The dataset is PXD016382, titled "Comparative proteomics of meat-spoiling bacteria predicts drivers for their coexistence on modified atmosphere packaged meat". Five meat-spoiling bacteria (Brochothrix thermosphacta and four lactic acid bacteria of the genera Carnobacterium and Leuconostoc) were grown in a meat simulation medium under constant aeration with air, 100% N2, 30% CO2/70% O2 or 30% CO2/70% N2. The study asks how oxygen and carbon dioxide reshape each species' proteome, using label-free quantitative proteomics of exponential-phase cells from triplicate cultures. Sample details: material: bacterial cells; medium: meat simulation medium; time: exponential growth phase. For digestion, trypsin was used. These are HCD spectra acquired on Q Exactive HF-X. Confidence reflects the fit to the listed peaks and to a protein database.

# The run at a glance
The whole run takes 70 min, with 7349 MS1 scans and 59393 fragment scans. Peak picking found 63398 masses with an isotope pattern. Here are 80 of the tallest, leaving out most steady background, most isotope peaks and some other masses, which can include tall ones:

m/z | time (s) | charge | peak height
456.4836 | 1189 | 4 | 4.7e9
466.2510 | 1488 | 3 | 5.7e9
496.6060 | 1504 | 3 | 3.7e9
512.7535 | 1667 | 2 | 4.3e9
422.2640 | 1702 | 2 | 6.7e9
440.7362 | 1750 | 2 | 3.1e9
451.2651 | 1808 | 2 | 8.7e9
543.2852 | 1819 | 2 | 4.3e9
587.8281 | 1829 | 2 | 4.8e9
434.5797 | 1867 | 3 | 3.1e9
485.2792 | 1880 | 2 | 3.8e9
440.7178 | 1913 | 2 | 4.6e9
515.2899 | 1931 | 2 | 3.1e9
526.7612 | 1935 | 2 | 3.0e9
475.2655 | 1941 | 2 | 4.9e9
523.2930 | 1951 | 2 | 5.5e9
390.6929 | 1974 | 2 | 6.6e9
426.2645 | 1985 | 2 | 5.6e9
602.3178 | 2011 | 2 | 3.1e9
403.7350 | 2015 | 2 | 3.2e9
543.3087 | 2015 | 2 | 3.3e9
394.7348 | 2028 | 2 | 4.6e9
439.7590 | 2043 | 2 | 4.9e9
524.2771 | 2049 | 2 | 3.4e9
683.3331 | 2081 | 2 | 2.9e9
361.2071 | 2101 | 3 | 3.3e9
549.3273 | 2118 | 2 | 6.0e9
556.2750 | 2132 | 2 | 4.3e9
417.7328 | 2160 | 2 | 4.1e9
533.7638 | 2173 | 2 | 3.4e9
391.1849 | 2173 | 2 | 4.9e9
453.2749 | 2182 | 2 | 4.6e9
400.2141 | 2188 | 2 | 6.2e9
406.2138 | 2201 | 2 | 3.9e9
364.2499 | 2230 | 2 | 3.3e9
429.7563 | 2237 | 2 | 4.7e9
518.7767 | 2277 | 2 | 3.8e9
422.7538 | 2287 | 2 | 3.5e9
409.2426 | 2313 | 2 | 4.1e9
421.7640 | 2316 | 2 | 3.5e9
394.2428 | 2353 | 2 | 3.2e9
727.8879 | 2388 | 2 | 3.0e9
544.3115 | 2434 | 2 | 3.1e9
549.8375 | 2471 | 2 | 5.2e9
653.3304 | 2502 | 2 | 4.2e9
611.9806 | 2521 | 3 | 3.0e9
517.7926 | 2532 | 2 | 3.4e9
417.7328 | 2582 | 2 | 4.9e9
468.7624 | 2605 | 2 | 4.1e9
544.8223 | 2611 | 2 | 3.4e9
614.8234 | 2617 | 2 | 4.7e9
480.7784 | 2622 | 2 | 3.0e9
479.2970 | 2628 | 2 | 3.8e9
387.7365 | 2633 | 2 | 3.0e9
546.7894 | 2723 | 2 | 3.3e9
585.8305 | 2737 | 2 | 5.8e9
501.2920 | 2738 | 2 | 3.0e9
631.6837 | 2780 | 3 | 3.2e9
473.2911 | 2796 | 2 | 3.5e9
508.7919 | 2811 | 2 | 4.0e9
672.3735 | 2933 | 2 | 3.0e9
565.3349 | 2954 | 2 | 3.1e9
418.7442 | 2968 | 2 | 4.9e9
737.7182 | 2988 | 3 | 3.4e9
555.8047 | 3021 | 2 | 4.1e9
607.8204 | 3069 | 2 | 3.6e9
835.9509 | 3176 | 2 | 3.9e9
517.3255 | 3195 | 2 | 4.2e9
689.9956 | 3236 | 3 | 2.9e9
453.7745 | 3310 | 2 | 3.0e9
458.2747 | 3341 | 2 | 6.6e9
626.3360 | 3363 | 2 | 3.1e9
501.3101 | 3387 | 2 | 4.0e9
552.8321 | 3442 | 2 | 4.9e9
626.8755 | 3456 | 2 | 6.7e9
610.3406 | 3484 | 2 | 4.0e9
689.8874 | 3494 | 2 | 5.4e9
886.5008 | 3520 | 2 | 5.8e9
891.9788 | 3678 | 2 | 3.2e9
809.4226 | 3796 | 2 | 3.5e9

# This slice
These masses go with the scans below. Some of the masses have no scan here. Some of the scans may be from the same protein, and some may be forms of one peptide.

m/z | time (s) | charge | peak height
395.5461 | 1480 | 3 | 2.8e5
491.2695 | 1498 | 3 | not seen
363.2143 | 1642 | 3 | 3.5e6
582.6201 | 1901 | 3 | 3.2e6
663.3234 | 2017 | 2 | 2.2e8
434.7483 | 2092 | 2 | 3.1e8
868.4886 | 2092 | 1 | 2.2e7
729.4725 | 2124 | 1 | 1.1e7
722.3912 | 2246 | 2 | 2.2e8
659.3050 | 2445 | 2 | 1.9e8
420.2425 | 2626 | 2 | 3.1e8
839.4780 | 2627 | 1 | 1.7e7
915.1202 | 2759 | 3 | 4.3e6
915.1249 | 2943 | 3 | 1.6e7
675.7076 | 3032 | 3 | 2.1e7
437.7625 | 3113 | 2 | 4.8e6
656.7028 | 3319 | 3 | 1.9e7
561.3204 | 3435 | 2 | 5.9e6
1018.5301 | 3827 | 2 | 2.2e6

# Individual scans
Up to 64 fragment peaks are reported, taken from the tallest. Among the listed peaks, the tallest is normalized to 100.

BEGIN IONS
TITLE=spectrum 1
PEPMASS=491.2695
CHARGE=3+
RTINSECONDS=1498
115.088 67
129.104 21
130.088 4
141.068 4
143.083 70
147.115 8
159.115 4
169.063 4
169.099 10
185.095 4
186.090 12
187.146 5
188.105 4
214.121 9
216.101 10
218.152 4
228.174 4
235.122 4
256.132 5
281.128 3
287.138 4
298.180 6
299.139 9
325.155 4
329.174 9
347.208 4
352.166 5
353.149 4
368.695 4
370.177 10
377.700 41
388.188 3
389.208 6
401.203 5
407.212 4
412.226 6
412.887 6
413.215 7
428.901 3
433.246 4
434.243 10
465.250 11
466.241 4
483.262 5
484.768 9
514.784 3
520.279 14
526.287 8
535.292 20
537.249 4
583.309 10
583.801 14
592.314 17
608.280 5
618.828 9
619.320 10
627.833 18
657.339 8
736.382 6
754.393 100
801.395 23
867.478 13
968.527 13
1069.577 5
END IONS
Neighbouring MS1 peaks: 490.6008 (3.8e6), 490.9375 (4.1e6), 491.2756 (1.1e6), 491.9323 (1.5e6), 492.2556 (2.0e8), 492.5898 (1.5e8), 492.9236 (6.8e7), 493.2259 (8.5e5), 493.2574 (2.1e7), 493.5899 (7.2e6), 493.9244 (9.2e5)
Interpretation: not identified

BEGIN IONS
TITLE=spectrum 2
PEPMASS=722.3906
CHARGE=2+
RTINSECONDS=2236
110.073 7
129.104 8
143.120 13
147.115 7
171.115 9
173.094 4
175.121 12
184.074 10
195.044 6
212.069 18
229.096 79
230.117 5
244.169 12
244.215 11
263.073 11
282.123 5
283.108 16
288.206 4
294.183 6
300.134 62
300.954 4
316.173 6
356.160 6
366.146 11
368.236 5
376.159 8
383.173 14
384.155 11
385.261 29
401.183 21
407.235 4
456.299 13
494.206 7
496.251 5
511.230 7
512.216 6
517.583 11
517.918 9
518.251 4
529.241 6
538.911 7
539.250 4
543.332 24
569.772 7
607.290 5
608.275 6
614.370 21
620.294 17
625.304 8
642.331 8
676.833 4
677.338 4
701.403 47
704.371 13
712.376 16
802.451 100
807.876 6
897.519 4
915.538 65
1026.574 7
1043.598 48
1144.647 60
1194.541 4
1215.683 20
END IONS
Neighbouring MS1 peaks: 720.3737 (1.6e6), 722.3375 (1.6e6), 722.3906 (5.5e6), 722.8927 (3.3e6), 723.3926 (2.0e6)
Interpretation: NNATQLTSASAPIR, probability 0.99
Protein: Chemotaxis protein (C122C_1396, A0A9Q3SXC0)
Peak assignments: 173.094: int AT | 175.121: y1 | 212.069: b2-NH3 | 229.096: b2 | 230.117: int TQ | 282.123: b3-H2O | 283.108: b3-NH3 | 288.206: y2 | 300.134: b3 | 368.236: y3-NH3 | 383.173: b4-H2O | 384.155: b4-NH3 | 385.261: y3 | 401.183: b4 | 456.299: y4 | 511.230: b5-H2O | 512.216: b5-NH3 | 529.241: b5 | 543.332: y5 | 614.370: y6 | 625.304: b6-NH3 | 642.331: b6 | 701.403: y7 | 802.451: y8 | 897.519: y9-H2O | 915.538: y9 | 1026.574: y10-NH3 | 1043.598: y10 | 1144.647: y11 | 1215.683: y12

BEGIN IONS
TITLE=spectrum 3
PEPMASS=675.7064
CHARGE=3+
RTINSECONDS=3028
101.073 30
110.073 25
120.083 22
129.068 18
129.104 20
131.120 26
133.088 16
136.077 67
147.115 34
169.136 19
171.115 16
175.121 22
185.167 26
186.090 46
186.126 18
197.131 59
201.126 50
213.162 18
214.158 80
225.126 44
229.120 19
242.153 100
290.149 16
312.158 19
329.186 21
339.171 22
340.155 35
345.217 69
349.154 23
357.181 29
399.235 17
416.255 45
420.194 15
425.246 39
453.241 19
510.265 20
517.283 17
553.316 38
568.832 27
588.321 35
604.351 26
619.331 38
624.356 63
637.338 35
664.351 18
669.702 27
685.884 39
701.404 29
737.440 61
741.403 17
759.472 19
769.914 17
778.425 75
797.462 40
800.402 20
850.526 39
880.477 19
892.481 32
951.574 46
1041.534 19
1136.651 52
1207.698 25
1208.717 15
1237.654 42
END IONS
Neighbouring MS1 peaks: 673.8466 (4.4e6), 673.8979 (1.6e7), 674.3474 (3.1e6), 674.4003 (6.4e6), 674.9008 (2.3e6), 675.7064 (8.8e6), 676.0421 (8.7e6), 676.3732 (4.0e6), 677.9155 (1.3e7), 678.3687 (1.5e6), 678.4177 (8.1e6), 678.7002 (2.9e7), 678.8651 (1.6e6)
Interpretation: QLDIGQYAGQTLIAHAPTK, probability 0.99
Protein: Uncharacterized protein (C122C_1702, A0ABP2B8U6)
Peak assignments: 101.073: a1 | 110.073: imm H | 129.068: int AG | 129.104: y1-H2O | 136.077: imm Y | 147.115: y1 | 171.115: int IG | 186.090: int GQ | 201.126: int LD-CO | 214.158: a2 | 225.126: b2-NH3 | 229.120: int LD | 242.153: b2 | 329.186: a3 | 339.171: b3-H2O | 340.155: b3-NH3 | 345.217: y3 | 349.154: int GQY | 357.181: b3 | 416.255: y4 | 420.194: int GQYA | 453.241: b4-NH3 | 510.265: b5-NH3 | 553.316: y5 | 568.832: y11²⁺ | 604.351: y12²⁺ | 624.356: y6 | 637.338: b6-H2O | 669.702: p-H2O³⁺ | 685.884: y13²⁺ | 737.440: y7 | 741.403: y14-NH3²⁺ | 769.914: y15-NH3²⁺ | 778.425: y15²⁺ | 800.402: b7-H2O | 850.526: y8 | 880.477: b17-H2O²⁺ | 892.481: y17²⁺ | 951.574: y9 | 1136.651: y11 | 1207.698: y12

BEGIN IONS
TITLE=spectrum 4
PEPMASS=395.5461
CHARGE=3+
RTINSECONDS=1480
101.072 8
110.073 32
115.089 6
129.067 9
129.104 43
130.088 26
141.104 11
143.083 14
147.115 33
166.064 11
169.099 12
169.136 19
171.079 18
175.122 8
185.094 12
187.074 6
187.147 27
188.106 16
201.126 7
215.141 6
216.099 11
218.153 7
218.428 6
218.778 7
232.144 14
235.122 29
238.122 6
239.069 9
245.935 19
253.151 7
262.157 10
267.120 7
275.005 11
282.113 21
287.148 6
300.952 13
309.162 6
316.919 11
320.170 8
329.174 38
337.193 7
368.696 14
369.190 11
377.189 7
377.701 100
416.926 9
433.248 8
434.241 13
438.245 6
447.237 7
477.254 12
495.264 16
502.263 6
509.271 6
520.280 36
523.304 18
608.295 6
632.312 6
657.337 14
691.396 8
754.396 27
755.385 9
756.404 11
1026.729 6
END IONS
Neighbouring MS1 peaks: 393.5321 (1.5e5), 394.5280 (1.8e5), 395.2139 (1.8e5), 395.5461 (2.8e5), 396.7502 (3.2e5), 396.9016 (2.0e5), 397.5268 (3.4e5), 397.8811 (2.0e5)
Interpretation: unknown

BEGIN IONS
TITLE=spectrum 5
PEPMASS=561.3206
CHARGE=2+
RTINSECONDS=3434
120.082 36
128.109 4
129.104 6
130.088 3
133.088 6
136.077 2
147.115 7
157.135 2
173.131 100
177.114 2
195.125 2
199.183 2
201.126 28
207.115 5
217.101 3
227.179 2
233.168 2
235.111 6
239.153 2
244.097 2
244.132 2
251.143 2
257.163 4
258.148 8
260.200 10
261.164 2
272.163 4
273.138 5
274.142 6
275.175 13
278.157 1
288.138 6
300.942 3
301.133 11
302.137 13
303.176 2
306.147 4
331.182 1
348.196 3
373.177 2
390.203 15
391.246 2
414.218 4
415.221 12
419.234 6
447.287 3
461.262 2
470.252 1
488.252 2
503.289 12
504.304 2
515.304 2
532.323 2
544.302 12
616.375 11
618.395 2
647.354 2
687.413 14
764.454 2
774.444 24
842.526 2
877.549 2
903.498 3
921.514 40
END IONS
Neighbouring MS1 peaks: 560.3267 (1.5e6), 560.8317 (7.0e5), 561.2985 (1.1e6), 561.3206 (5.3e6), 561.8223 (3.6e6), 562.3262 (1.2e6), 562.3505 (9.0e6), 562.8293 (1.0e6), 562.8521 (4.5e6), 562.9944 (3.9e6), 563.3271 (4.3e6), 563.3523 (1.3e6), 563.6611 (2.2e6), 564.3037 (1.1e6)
Interpretation: SIFSALIDQK, probability 0.99
Protein: Peptidase (C122C_0848, A0A9Q3XTM2)
Peak assignments: 120.082: imm F | 129.104: y1-H2O | 130.088: y1-NH3 | 147.115: y1 | 173.131: a2 | 199.183: int LI-CO | 201.126: b2 | 207.115: int FS-CO | 217.101: int FS-H2O | 227.179: int LI | 233.168: int IF-CO | 235.111: int FS | 244.097: int DQ | 257.163: y2-H2O | 258.148: y2-NH3 | 261.164: int IF | 272.163: int SAL | 275.175: y2 | 288.138: int FSA-H2O | 306.147: int FSA | 348.196: b3 | 373.177: y3-NH3 | 390.203: y3 | 419.234: int IFSA | 461.262: y8²⁺ | 488.252: b5-H2O | 503.289: y4 | 616.375: y5 | 687.413: y6 | 774.444: y7 | 903.498: y8-H2O | 921.514: y8

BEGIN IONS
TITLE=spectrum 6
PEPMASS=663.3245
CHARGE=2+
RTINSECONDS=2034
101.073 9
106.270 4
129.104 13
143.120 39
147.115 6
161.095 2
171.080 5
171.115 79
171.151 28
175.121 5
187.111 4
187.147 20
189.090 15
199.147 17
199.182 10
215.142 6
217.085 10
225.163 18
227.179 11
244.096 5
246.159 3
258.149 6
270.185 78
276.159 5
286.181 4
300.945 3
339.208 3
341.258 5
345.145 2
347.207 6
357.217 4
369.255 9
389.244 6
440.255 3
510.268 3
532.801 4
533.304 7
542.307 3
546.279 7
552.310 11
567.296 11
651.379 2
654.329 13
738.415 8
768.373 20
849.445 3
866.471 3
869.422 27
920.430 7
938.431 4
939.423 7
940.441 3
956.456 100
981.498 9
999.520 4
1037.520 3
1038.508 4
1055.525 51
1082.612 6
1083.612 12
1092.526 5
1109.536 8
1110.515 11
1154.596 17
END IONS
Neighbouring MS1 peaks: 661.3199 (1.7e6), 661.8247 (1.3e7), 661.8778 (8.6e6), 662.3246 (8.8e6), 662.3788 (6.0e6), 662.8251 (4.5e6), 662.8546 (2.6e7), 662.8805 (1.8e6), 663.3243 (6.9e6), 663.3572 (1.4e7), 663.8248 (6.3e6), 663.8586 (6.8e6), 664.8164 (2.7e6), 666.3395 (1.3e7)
Interpretation: SEQDQSVYLEK, probability 0.90
Protein: Chemotaxis protein (C122C_1396, A0A9Q3SXC0)
Peak assignments: 101.073: imm Q | 129.104: y1-H2O | 147.115: y1 | 189.090: a2 | 217.085: b2 | 258.149: y2-H2O | 276.159: y2 | 345.145: b3 | 389.244: y3 | 546.279: y9-H2O²⁺ | 552.310: y4 | 651.379: y5 | 738.415: y6 | 849.445: y7-NH3 | 866.471: y7 | 981.498: y8 | 1092.526: y9-NH3
Probable co-eluting peptide: AVVVSTNSGYTAR (2+), giving 171.115: b2 | 175.121: y1 | 246.159: y2 | 270.185: b3 | 347.207: y3 | 369.255: b4 | 567.296: y5 | 654.329: y6 | 768.373: y7 | 869.422: y8 | 956.456: y9 | 1055.525: y10 | 1154.596: y11

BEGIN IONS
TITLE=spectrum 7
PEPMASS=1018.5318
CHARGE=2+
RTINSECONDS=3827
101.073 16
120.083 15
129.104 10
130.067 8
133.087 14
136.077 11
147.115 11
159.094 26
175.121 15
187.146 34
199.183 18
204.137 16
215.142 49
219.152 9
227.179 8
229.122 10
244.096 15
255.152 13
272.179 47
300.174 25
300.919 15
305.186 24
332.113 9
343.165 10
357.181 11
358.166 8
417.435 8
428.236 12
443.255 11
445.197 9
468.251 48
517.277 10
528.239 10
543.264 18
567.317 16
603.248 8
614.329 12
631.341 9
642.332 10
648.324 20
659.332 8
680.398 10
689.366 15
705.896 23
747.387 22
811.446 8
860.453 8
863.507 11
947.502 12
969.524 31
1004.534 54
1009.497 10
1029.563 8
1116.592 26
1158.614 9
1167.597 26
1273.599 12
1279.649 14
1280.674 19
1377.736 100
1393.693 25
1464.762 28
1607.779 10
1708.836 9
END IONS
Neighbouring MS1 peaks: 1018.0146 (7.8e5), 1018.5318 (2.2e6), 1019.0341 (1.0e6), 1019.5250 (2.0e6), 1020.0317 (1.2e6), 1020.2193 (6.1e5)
Interpretation: TLLDESPLYGSIVMNLDR, probability 0.99
Protein: Peptidase (C122C_0848, A0A9Q3XTM2)
Peak assignments: 136.077: imm Y | 175.121: y1 | 187.146: a2 | 199.183: int LL-CO | 215.142: b2 | 227.179: int LL | 229.122: int LD | 332.113: int DES | 343.165: int NLD | 358.166: int LDE | 443.255: b4 | 445.197: int LDES | 517.277: y4 | 631.341: a6 | 648.324: y5 | 659.332: b6 | 689.366: y12²⁺ | 747.387: y6 | 947.502: y8 | 1004.534: y9 | 1167.597: y10 | 1280.674: y11 | 1377.736: y12 | 1464.762: y13 | 1708.836: y15
Probable co-eluting peptide: WLQDVNYFGTMLVYTGK (2+), giving 147.115: y1 | 204.137: y2 | 300.174: b2 | 305.186: y3 | 428.236: b3 | 468.251: y4 | 543.264: b4 | 567.317: y5 | 642.332: b5 | 811.446: y7 | 1116.592: y10 | 1279.649: y11 | 1393.693: y12

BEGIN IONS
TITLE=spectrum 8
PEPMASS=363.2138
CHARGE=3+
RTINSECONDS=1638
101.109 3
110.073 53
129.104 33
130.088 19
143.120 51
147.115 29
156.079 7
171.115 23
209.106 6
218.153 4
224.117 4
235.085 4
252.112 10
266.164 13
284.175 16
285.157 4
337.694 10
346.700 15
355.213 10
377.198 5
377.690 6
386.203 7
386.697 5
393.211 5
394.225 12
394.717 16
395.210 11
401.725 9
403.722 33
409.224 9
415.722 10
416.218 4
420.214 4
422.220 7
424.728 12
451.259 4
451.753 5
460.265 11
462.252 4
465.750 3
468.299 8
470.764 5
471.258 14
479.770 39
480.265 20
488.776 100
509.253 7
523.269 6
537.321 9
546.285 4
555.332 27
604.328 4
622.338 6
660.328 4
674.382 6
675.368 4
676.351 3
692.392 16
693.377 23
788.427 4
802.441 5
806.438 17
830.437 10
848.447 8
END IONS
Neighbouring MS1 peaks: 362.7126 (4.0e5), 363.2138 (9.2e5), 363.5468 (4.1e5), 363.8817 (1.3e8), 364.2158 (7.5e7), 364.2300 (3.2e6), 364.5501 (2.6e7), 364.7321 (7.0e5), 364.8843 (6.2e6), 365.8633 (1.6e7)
Interpretation: no peptide assigned

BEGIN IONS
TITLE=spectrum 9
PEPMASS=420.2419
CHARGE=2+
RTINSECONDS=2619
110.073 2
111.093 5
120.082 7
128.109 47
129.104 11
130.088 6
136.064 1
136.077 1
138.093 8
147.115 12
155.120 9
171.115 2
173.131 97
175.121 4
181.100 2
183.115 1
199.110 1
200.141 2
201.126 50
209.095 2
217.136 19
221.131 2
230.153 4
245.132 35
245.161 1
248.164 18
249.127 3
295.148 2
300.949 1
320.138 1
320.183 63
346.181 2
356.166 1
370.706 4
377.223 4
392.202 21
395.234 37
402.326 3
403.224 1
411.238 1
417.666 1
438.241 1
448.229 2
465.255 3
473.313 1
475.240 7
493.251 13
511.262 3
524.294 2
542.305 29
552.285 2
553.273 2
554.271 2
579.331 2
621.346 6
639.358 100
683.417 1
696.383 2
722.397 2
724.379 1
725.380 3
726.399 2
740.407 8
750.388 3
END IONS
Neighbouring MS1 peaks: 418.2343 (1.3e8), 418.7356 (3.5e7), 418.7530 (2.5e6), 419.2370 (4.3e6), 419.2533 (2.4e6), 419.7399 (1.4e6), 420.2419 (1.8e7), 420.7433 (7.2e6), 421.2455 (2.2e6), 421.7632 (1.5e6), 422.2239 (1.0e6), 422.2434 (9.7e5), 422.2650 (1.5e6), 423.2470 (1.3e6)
Interpretation: VTPFFTK, probability 0.99
Protein: Chemotaxis protein (C122C_1396, A0A9Q3SXC0)
Peak assignments: 120.082: imm F | 129.104: y1-H2O | 130.088: y1-NH3 | 147.115: y1 | 171.115: int TP-CO | 173.131: a2 | 181.100: int TP-H2O | 183.115: b2-H2O | 199.110: int TP | 201.126: b2 | 217.136: int PF-CO | 221.131: int FT-CO | 230.153: y2-H2O | 245.132: int PF | 248.164: y2 | 249.127: int FT | 295.148: int FF | 320.183: y5²⁺ | 346.181: int TPF | 370.706: y6²⁺ | 377.223: y3-H2O | 392.202: int PFF | 395.234: y3 | 411.238: p-H2O²⁺ | 493.251: int TPFF | 524.294: y4-H2O | 542.305: y4 | 621.346: y5-H2O | 639.358: y5 | 722.397: y6-H2O | 740.407: y6

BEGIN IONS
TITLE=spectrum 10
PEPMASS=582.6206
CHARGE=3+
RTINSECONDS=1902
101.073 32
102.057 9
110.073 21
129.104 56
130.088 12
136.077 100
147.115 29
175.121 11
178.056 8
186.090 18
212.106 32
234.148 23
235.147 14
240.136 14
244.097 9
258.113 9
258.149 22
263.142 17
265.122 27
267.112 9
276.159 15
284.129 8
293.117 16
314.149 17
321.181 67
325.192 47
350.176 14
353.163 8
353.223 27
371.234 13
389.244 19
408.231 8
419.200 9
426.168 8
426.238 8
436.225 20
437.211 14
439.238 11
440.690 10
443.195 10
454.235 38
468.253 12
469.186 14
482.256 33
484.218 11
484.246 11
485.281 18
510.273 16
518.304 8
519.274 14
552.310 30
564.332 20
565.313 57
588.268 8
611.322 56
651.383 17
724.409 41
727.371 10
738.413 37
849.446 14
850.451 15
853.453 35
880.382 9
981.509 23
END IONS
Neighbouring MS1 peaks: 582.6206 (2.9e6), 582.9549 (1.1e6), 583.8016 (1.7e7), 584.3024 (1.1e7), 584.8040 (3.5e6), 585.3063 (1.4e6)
Compared with scan 6, this peptide measures about 420.21 Da heavier. Shared peaks include that scan's y1, y2, y3, y4, y5, y6 and y8.
Interpretation: YEKSEQDQSVYLEK, probability 0.99
Protein: Chemotaxis protein (C122C_1396, A0A9Q3SXC0)
Peak assignments: 101.073: imm Q | 102.057: imm E | 129.104: y1-H2O | 130.088: y1-NH3 | 136.077: imm Y | 147.115: y1 | 258.149: y2-H2O | 265.122: a2 | 276.159: y2 | 293.117: b2 | 350.176: int SVY | 371.234: y3-H2O | 389.244: y3 | 440.690: b7²⁺ | 552.310: y4 | 651.383: y5 | 727.371: y12²⁺ | 738.413: y6 | 849.446: y7-NH3 | 850.451: y7-NH3 M+1 | 880.382: b7 | 981.509: y8

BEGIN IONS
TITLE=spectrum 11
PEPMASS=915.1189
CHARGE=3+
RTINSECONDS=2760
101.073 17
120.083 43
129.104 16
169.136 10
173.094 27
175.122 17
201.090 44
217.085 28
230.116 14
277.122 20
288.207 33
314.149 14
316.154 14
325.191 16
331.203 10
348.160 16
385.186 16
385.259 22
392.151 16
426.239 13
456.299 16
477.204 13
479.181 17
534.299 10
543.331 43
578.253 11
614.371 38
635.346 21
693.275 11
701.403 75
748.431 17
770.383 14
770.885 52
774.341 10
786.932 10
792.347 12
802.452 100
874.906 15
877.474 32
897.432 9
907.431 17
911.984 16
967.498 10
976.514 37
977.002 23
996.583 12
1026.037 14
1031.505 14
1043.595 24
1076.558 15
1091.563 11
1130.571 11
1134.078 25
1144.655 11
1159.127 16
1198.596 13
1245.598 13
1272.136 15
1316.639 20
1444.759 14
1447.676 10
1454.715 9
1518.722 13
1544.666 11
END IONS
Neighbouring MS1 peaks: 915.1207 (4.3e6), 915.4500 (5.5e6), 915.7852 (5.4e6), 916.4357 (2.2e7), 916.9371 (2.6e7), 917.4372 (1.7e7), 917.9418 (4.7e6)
Compared with scan 2, this peptide measures about 1299.57 Da heavier. Shared peaks include scan 2's y3, y4, y5, y6, y7, y8, y10 and y11.
Interpretation: AEFEDTVESYKN[Deamidated]NATQLTSASAPIR, probability 0.50; AEFEDTVESYKNN[Deamidated]ATQLTSASAPIR, probability 0.45
Same sequence; the site is what is uncertain.
Protein: Chemotaxis protein (C122C_1396, A0A9Q3SXC0)
Peak assignments (first sequence): 101.073: imm Q | 120.083: imm F | 173.094: a2 | 175.122: y1 | 201.090: b2 | 217.085: int DT | 230.116: int TQ | 277.122: int EF | 288.207: y2 | 316.154: int DTV | 348.160: b3 | 385.259: y3 | 392.151: int FED | 456.299: y4 | 477.204: b4 | 543.331: y5 | 614.371: y6 | 693.275: b6 | 701.403: y7 | 774.341: b7-H2O | 786.932: y15²⁺ | 792.347: b7 | 802.452: y8 | 911.984: y17²⁺ | 967.498: y18-H2O²⁺ | 1026.037: y19²⁺ | 1043.595: y10 | 1076.558: y20²⁺ | 1134.078: y21²⁺ | 1144.655: y11 | 1198.596: y22²⁺ | 1272.136: y23²⁺ | 1444.759: y14

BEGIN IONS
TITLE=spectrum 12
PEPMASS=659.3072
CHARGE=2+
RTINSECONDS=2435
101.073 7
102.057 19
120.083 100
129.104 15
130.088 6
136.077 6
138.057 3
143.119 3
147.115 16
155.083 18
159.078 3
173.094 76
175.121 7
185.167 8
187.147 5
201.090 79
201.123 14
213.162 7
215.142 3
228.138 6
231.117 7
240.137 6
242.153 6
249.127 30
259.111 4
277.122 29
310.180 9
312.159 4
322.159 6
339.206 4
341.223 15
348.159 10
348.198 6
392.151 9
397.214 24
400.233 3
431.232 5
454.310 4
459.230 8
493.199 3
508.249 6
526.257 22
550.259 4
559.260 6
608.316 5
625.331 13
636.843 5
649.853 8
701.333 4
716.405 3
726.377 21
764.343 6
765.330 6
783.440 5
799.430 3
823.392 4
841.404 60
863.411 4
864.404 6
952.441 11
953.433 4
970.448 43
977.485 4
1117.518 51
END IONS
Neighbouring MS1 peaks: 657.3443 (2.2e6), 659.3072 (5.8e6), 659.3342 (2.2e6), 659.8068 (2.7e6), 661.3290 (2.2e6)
Interpretation: AEFEDTVESYK, probability 0.99
Protein: Chemotaxis protein (C122C_1396, A0A9Q3SXC0)
Peak assignments: 102.057: imm E | 120.083: imm F | 129.104: y1-H2O | 130.088: y1-NH3 | 136.077: imm Y | 147.115: y1 | 173.094: a2 | 201.090: b2 | 249.127: int EF-CO | 259.111: int EF-H2O | 277.122: int EF | 310.180: y2 | 348.159: b3 | 392.151: int FED | 397.214: y3 | 493.199: int FEDT | 508.249: y4-H2O | 526.257: y4 | 550.259: y9-H2O²⁺ | 559.260: y9²⁺ | 625.331: y5 | 726.377: y6 | 823.392: y7-H2O | 841.404: y7 | 952.441: y8-H2O | 970.448: y8 | 1117.518: y9

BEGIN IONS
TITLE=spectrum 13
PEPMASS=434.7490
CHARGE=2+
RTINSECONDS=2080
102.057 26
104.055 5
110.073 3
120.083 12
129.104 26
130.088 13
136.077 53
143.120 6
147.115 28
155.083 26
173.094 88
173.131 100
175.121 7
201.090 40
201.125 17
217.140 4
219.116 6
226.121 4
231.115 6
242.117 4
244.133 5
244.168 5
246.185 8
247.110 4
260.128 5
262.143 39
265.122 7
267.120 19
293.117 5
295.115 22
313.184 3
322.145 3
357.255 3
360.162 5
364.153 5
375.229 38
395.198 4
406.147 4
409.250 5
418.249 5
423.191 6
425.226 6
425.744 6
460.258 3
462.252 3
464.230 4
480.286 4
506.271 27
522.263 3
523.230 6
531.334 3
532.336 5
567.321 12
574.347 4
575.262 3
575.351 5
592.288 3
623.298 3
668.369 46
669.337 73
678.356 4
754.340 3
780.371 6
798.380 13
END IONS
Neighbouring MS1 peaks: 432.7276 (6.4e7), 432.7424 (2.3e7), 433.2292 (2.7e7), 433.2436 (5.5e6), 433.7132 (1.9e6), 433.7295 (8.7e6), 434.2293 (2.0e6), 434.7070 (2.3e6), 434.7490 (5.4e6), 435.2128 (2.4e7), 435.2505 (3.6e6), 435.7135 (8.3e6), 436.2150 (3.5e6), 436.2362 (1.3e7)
Interpretation: SLTSAYVK, probability 0.99
Protein: Chemotaxis protein (C122C_1396, A0A9Q3SXC0)
Peak assignments: 129.104: y1-H2O | 130.088: y1-NH3 | 136.077: imm Y | 147.115: y1 | 173.131: a2 | 201.125: b2 | 242.117: int TSA-H2O | 246.185: y2 | 260.128: int TSA | 322.145: int SAY | 409.250: y3 | 423.191: int TSAY | 425.744: p-H2O²⁺ | 480.286: y4 | 567.321: y5 | 668.369: y6
Probable co-eluting peptide: AEYMLDK (2+), giving 201.090: b2 | 262.143: y2 | 364.153: b3 | 375.229: y3 | 506.271: y4 | 669.337: y5 | 798.380: y6

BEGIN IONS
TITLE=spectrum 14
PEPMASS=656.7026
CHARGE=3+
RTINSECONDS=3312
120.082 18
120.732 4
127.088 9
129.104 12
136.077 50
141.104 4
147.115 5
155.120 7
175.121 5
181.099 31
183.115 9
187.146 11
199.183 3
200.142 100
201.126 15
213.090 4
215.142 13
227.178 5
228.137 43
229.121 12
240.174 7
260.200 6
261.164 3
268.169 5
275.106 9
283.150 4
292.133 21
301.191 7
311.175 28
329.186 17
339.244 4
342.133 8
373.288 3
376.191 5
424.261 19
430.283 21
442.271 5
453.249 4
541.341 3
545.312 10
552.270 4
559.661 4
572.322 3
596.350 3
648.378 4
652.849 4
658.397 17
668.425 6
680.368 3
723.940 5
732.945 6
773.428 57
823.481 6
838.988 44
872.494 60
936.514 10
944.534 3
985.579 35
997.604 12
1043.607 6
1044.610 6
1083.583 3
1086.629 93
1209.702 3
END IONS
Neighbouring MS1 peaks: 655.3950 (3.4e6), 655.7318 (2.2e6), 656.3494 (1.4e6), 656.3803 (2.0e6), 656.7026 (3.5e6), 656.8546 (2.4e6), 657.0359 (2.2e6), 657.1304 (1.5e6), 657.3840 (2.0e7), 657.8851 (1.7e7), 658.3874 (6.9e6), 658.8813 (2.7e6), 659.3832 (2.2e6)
Interpretation: YQPDEPIKPVEVAELLK, probability 0.90
Protein: Uncharacterized protein (C122C_1702, A0ABP2B8U6)
Peak assignments: 129.104: y1-H2O | 136.077: imm Y | 147.115: y1 | 187.146: y3²⁺ | 260.200: y2 | 275.106: b2-NH3 | 292.133: b2 | 373.288: y3 | 559.661: y15³⁺ | 668.425: y12²⁺ | 723.940: y13-H2O²⁺ | 732.945: y13²⁺ | 838.988: y15²⁺ | 997.604: y9
Probable co-eluting peptide: NITLVDIDGVVR (2+), giving 175.121: y1 | 228.137: b2 | 329.186: b3 | 430.283: y4 | 442.271: b4 | 541.341: b5 | 545.312: y5 | 658.397: y6 | 773.428: y7 | 872.494: y8 | 985.579: y9 | 1086.629: y10

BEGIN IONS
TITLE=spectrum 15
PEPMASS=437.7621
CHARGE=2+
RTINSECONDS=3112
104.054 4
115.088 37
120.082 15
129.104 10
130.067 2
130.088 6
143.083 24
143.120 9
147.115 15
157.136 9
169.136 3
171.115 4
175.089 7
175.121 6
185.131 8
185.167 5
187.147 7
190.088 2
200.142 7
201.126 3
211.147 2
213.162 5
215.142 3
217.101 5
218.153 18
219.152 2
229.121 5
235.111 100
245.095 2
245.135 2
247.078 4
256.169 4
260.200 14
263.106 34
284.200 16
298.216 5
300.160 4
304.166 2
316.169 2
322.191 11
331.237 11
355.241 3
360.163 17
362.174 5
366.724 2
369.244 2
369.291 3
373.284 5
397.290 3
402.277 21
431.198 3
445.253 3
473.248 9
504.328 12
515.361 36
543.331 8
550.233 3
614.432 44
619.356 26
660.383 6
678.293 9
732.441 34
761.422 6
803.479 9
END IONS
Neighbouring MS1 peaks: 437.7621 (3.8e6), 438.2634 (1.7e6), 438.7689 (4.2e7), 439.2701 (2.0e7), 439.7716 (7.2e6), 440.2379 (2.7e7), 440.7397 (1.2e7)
Interpretation: AALDMILK, probability 0.99
Protein: Peptidase (C122C_0848, A0A9Q3XTM2)
Peak assignments: 104.054: imm M | 115.088: a2 | 129.104: y1-H2O | 130.088: y1-NH3 | 143.083: b2 | 147.115: y1 | 256.169: b3 | 260.200: y2 | 300.160: int ALD | 360.163: int LDM | 366.724: y6²⁺ | 373.284: y3 | 431.198: int ALDM | 473.248: int LDMI | 504.328: y4 | 619.356: y5 | 732.441: y6 | 803.479: y7

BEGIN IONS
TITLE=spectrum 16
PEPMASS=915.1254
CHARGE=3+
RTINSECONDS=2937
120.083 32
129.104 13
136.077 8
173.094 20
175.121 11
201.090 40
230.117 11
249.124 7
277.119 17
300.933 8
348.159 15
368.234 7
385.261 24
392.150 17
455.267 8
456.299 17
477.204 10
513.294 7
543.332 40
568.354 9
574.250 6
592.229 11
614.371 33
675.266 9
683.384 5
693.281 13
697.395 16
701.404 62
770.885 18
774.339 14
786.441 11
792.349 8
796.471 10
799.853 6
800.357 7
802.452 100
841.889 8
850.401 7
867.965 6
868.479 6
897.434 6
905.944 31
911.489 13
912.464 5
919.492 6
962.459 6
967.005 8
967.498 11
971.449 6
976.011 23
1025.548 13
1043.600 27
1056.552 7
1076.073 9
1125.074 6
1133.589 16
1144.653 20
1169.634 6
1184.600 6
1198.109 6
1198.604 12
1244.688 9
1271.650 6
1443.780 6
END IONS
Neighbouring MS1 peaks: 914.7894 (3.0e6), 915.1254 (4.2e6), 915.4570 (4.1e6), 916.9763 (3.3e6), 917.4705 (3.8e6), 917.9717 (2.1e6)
Interpretation: AEFEDTVESYKNNATQLTSASAPIR selected as M+1, probability 0.99
Protein: Chemotaxis protein (C122C_1396, A0A9Q3SXC0)
Peak assignments: 120.083: imm F | 136.077: imm Y | 173.094: a2 | 175.121: y1 | 201.090: b2 | 230.117: int TQ | 348.159: b3 | 368.234: y3-NH3 | 385.261: y3 | 392.150: int FED | 456.299: y4 | 477.204: b4 | 513.294: y10-H2O²⁺ | 543.332: y5 | 592.229: b5 | 614.371: y6 | 675.266: b6-H2O | 683.384: y7-H2O | 693.281: b6 | 701.404: y7 | 774.339: b7-H2O | 786.441: y15²⁺ | 792.349: b7 | 802.452: y8 | 867.965: y16²⁺ | 911.489: y17²⁺ | 967.005: y18-H2O²⁺ | 967.498: y18-NH3²⁺ | 976.011: y18²⁺ | 1025.548: y19²⁺ | 1043.600: y10 | 1076.073: y20²⁺ | 1125.074: y21-NH3²⁺ | 1133.589: y21²⁺ | 1144.653: y11 | 1198.109: y22²⁺ | 1198.604: y22²⁺ M+1 | 1271.650: y23²⁺ | 1443.780: y14

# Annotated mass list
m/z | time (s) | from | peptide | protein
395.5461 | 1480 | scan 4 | unassigned | -
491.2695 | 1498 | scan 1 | unassigned | -
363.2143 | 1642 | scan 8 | unassigned | -
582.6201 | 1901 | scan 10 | YEKSEQDQSVYLEK | Chemotaxis protein (A0A9Q3SXC0)
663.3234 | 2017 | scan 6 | SEQDQSVYLEK | Chemotaxis protein (A0A9Q3SXC0)
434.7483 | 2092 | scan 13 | SLTSAYVK | Chemotaxis protein (A0A9Q3SXC0)
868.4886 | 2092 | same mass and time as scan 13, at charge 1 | SLTSAYVK | Chemotaxis protein (A0A9Q3SXC0)
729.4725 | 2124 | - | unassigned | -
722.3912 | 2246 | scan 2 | NNATQLTSASAPIR | Chemotaxis protein (A0A9Q3SXC0)
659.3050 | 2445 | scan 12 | AEFEDTVESYK | Chemotaxis protein (A0A9Q3SXC0)
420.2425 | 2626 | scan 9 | VTPFFTK | Chemotaxis protein (A0A9Q3SXC0)
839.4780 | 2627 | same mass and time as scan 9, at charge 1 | VTPFFTK | Chemotaxis protein (A0A9Q3SXC0)
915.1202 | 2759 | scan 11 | AEFEDTVESYKN[Deamidated]NATQLTSASAPIR (site uncertain) | Chemotaxis protein (A0A9Q3SXC0)
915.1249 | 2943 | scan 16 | AEFEDTVESYKNNATQLTSASAPIR selected as M+1 | Chemotaxis protein (A0A9Q3SXC0)
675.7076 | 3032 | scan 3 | QLDIGQYAGQTLIAHAPTK | Uncharacterized protein (A0ABP2B8U6)
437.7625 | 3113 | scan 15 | AALDMILK | Peptidase (A0A9Q3XTM2)
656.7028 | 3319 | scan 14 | YQPDEPIKPVEVAELLK | Uncharacterized protein (A0ABP2B8U6)
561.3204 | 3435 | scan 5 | SIFSALIDQK | Peptidase (A0A9Q3XTM2)
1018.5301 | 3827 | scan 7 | TLLDESPLYGSIVMNLDR | Peptidase (A0A9Q3XTM2)

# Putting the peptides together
- Scans 2, 6, 9, 10, 11, 12, 13 and 16: 7 peptides of Chemotaxis protein (C122C_1396, A0A9Q3SXC0). These scans cover residues 30-36, 59-83, 90-97 and 121-134 of its 147 residues.
- Scans 3 and 14: 2 peptides of Uncharacterized protein (C122C_1702, A0ABP2B8U6). These scans cover residues 16-34 and 54-70 of its 107 residues.
- Scans 5, 7 and 15: 3 peptides of Peptidase (C122C_0848, A0A9Q3XTM2). These scans cover residues 16-33, 180-187 and 325-334 of its 384 residues.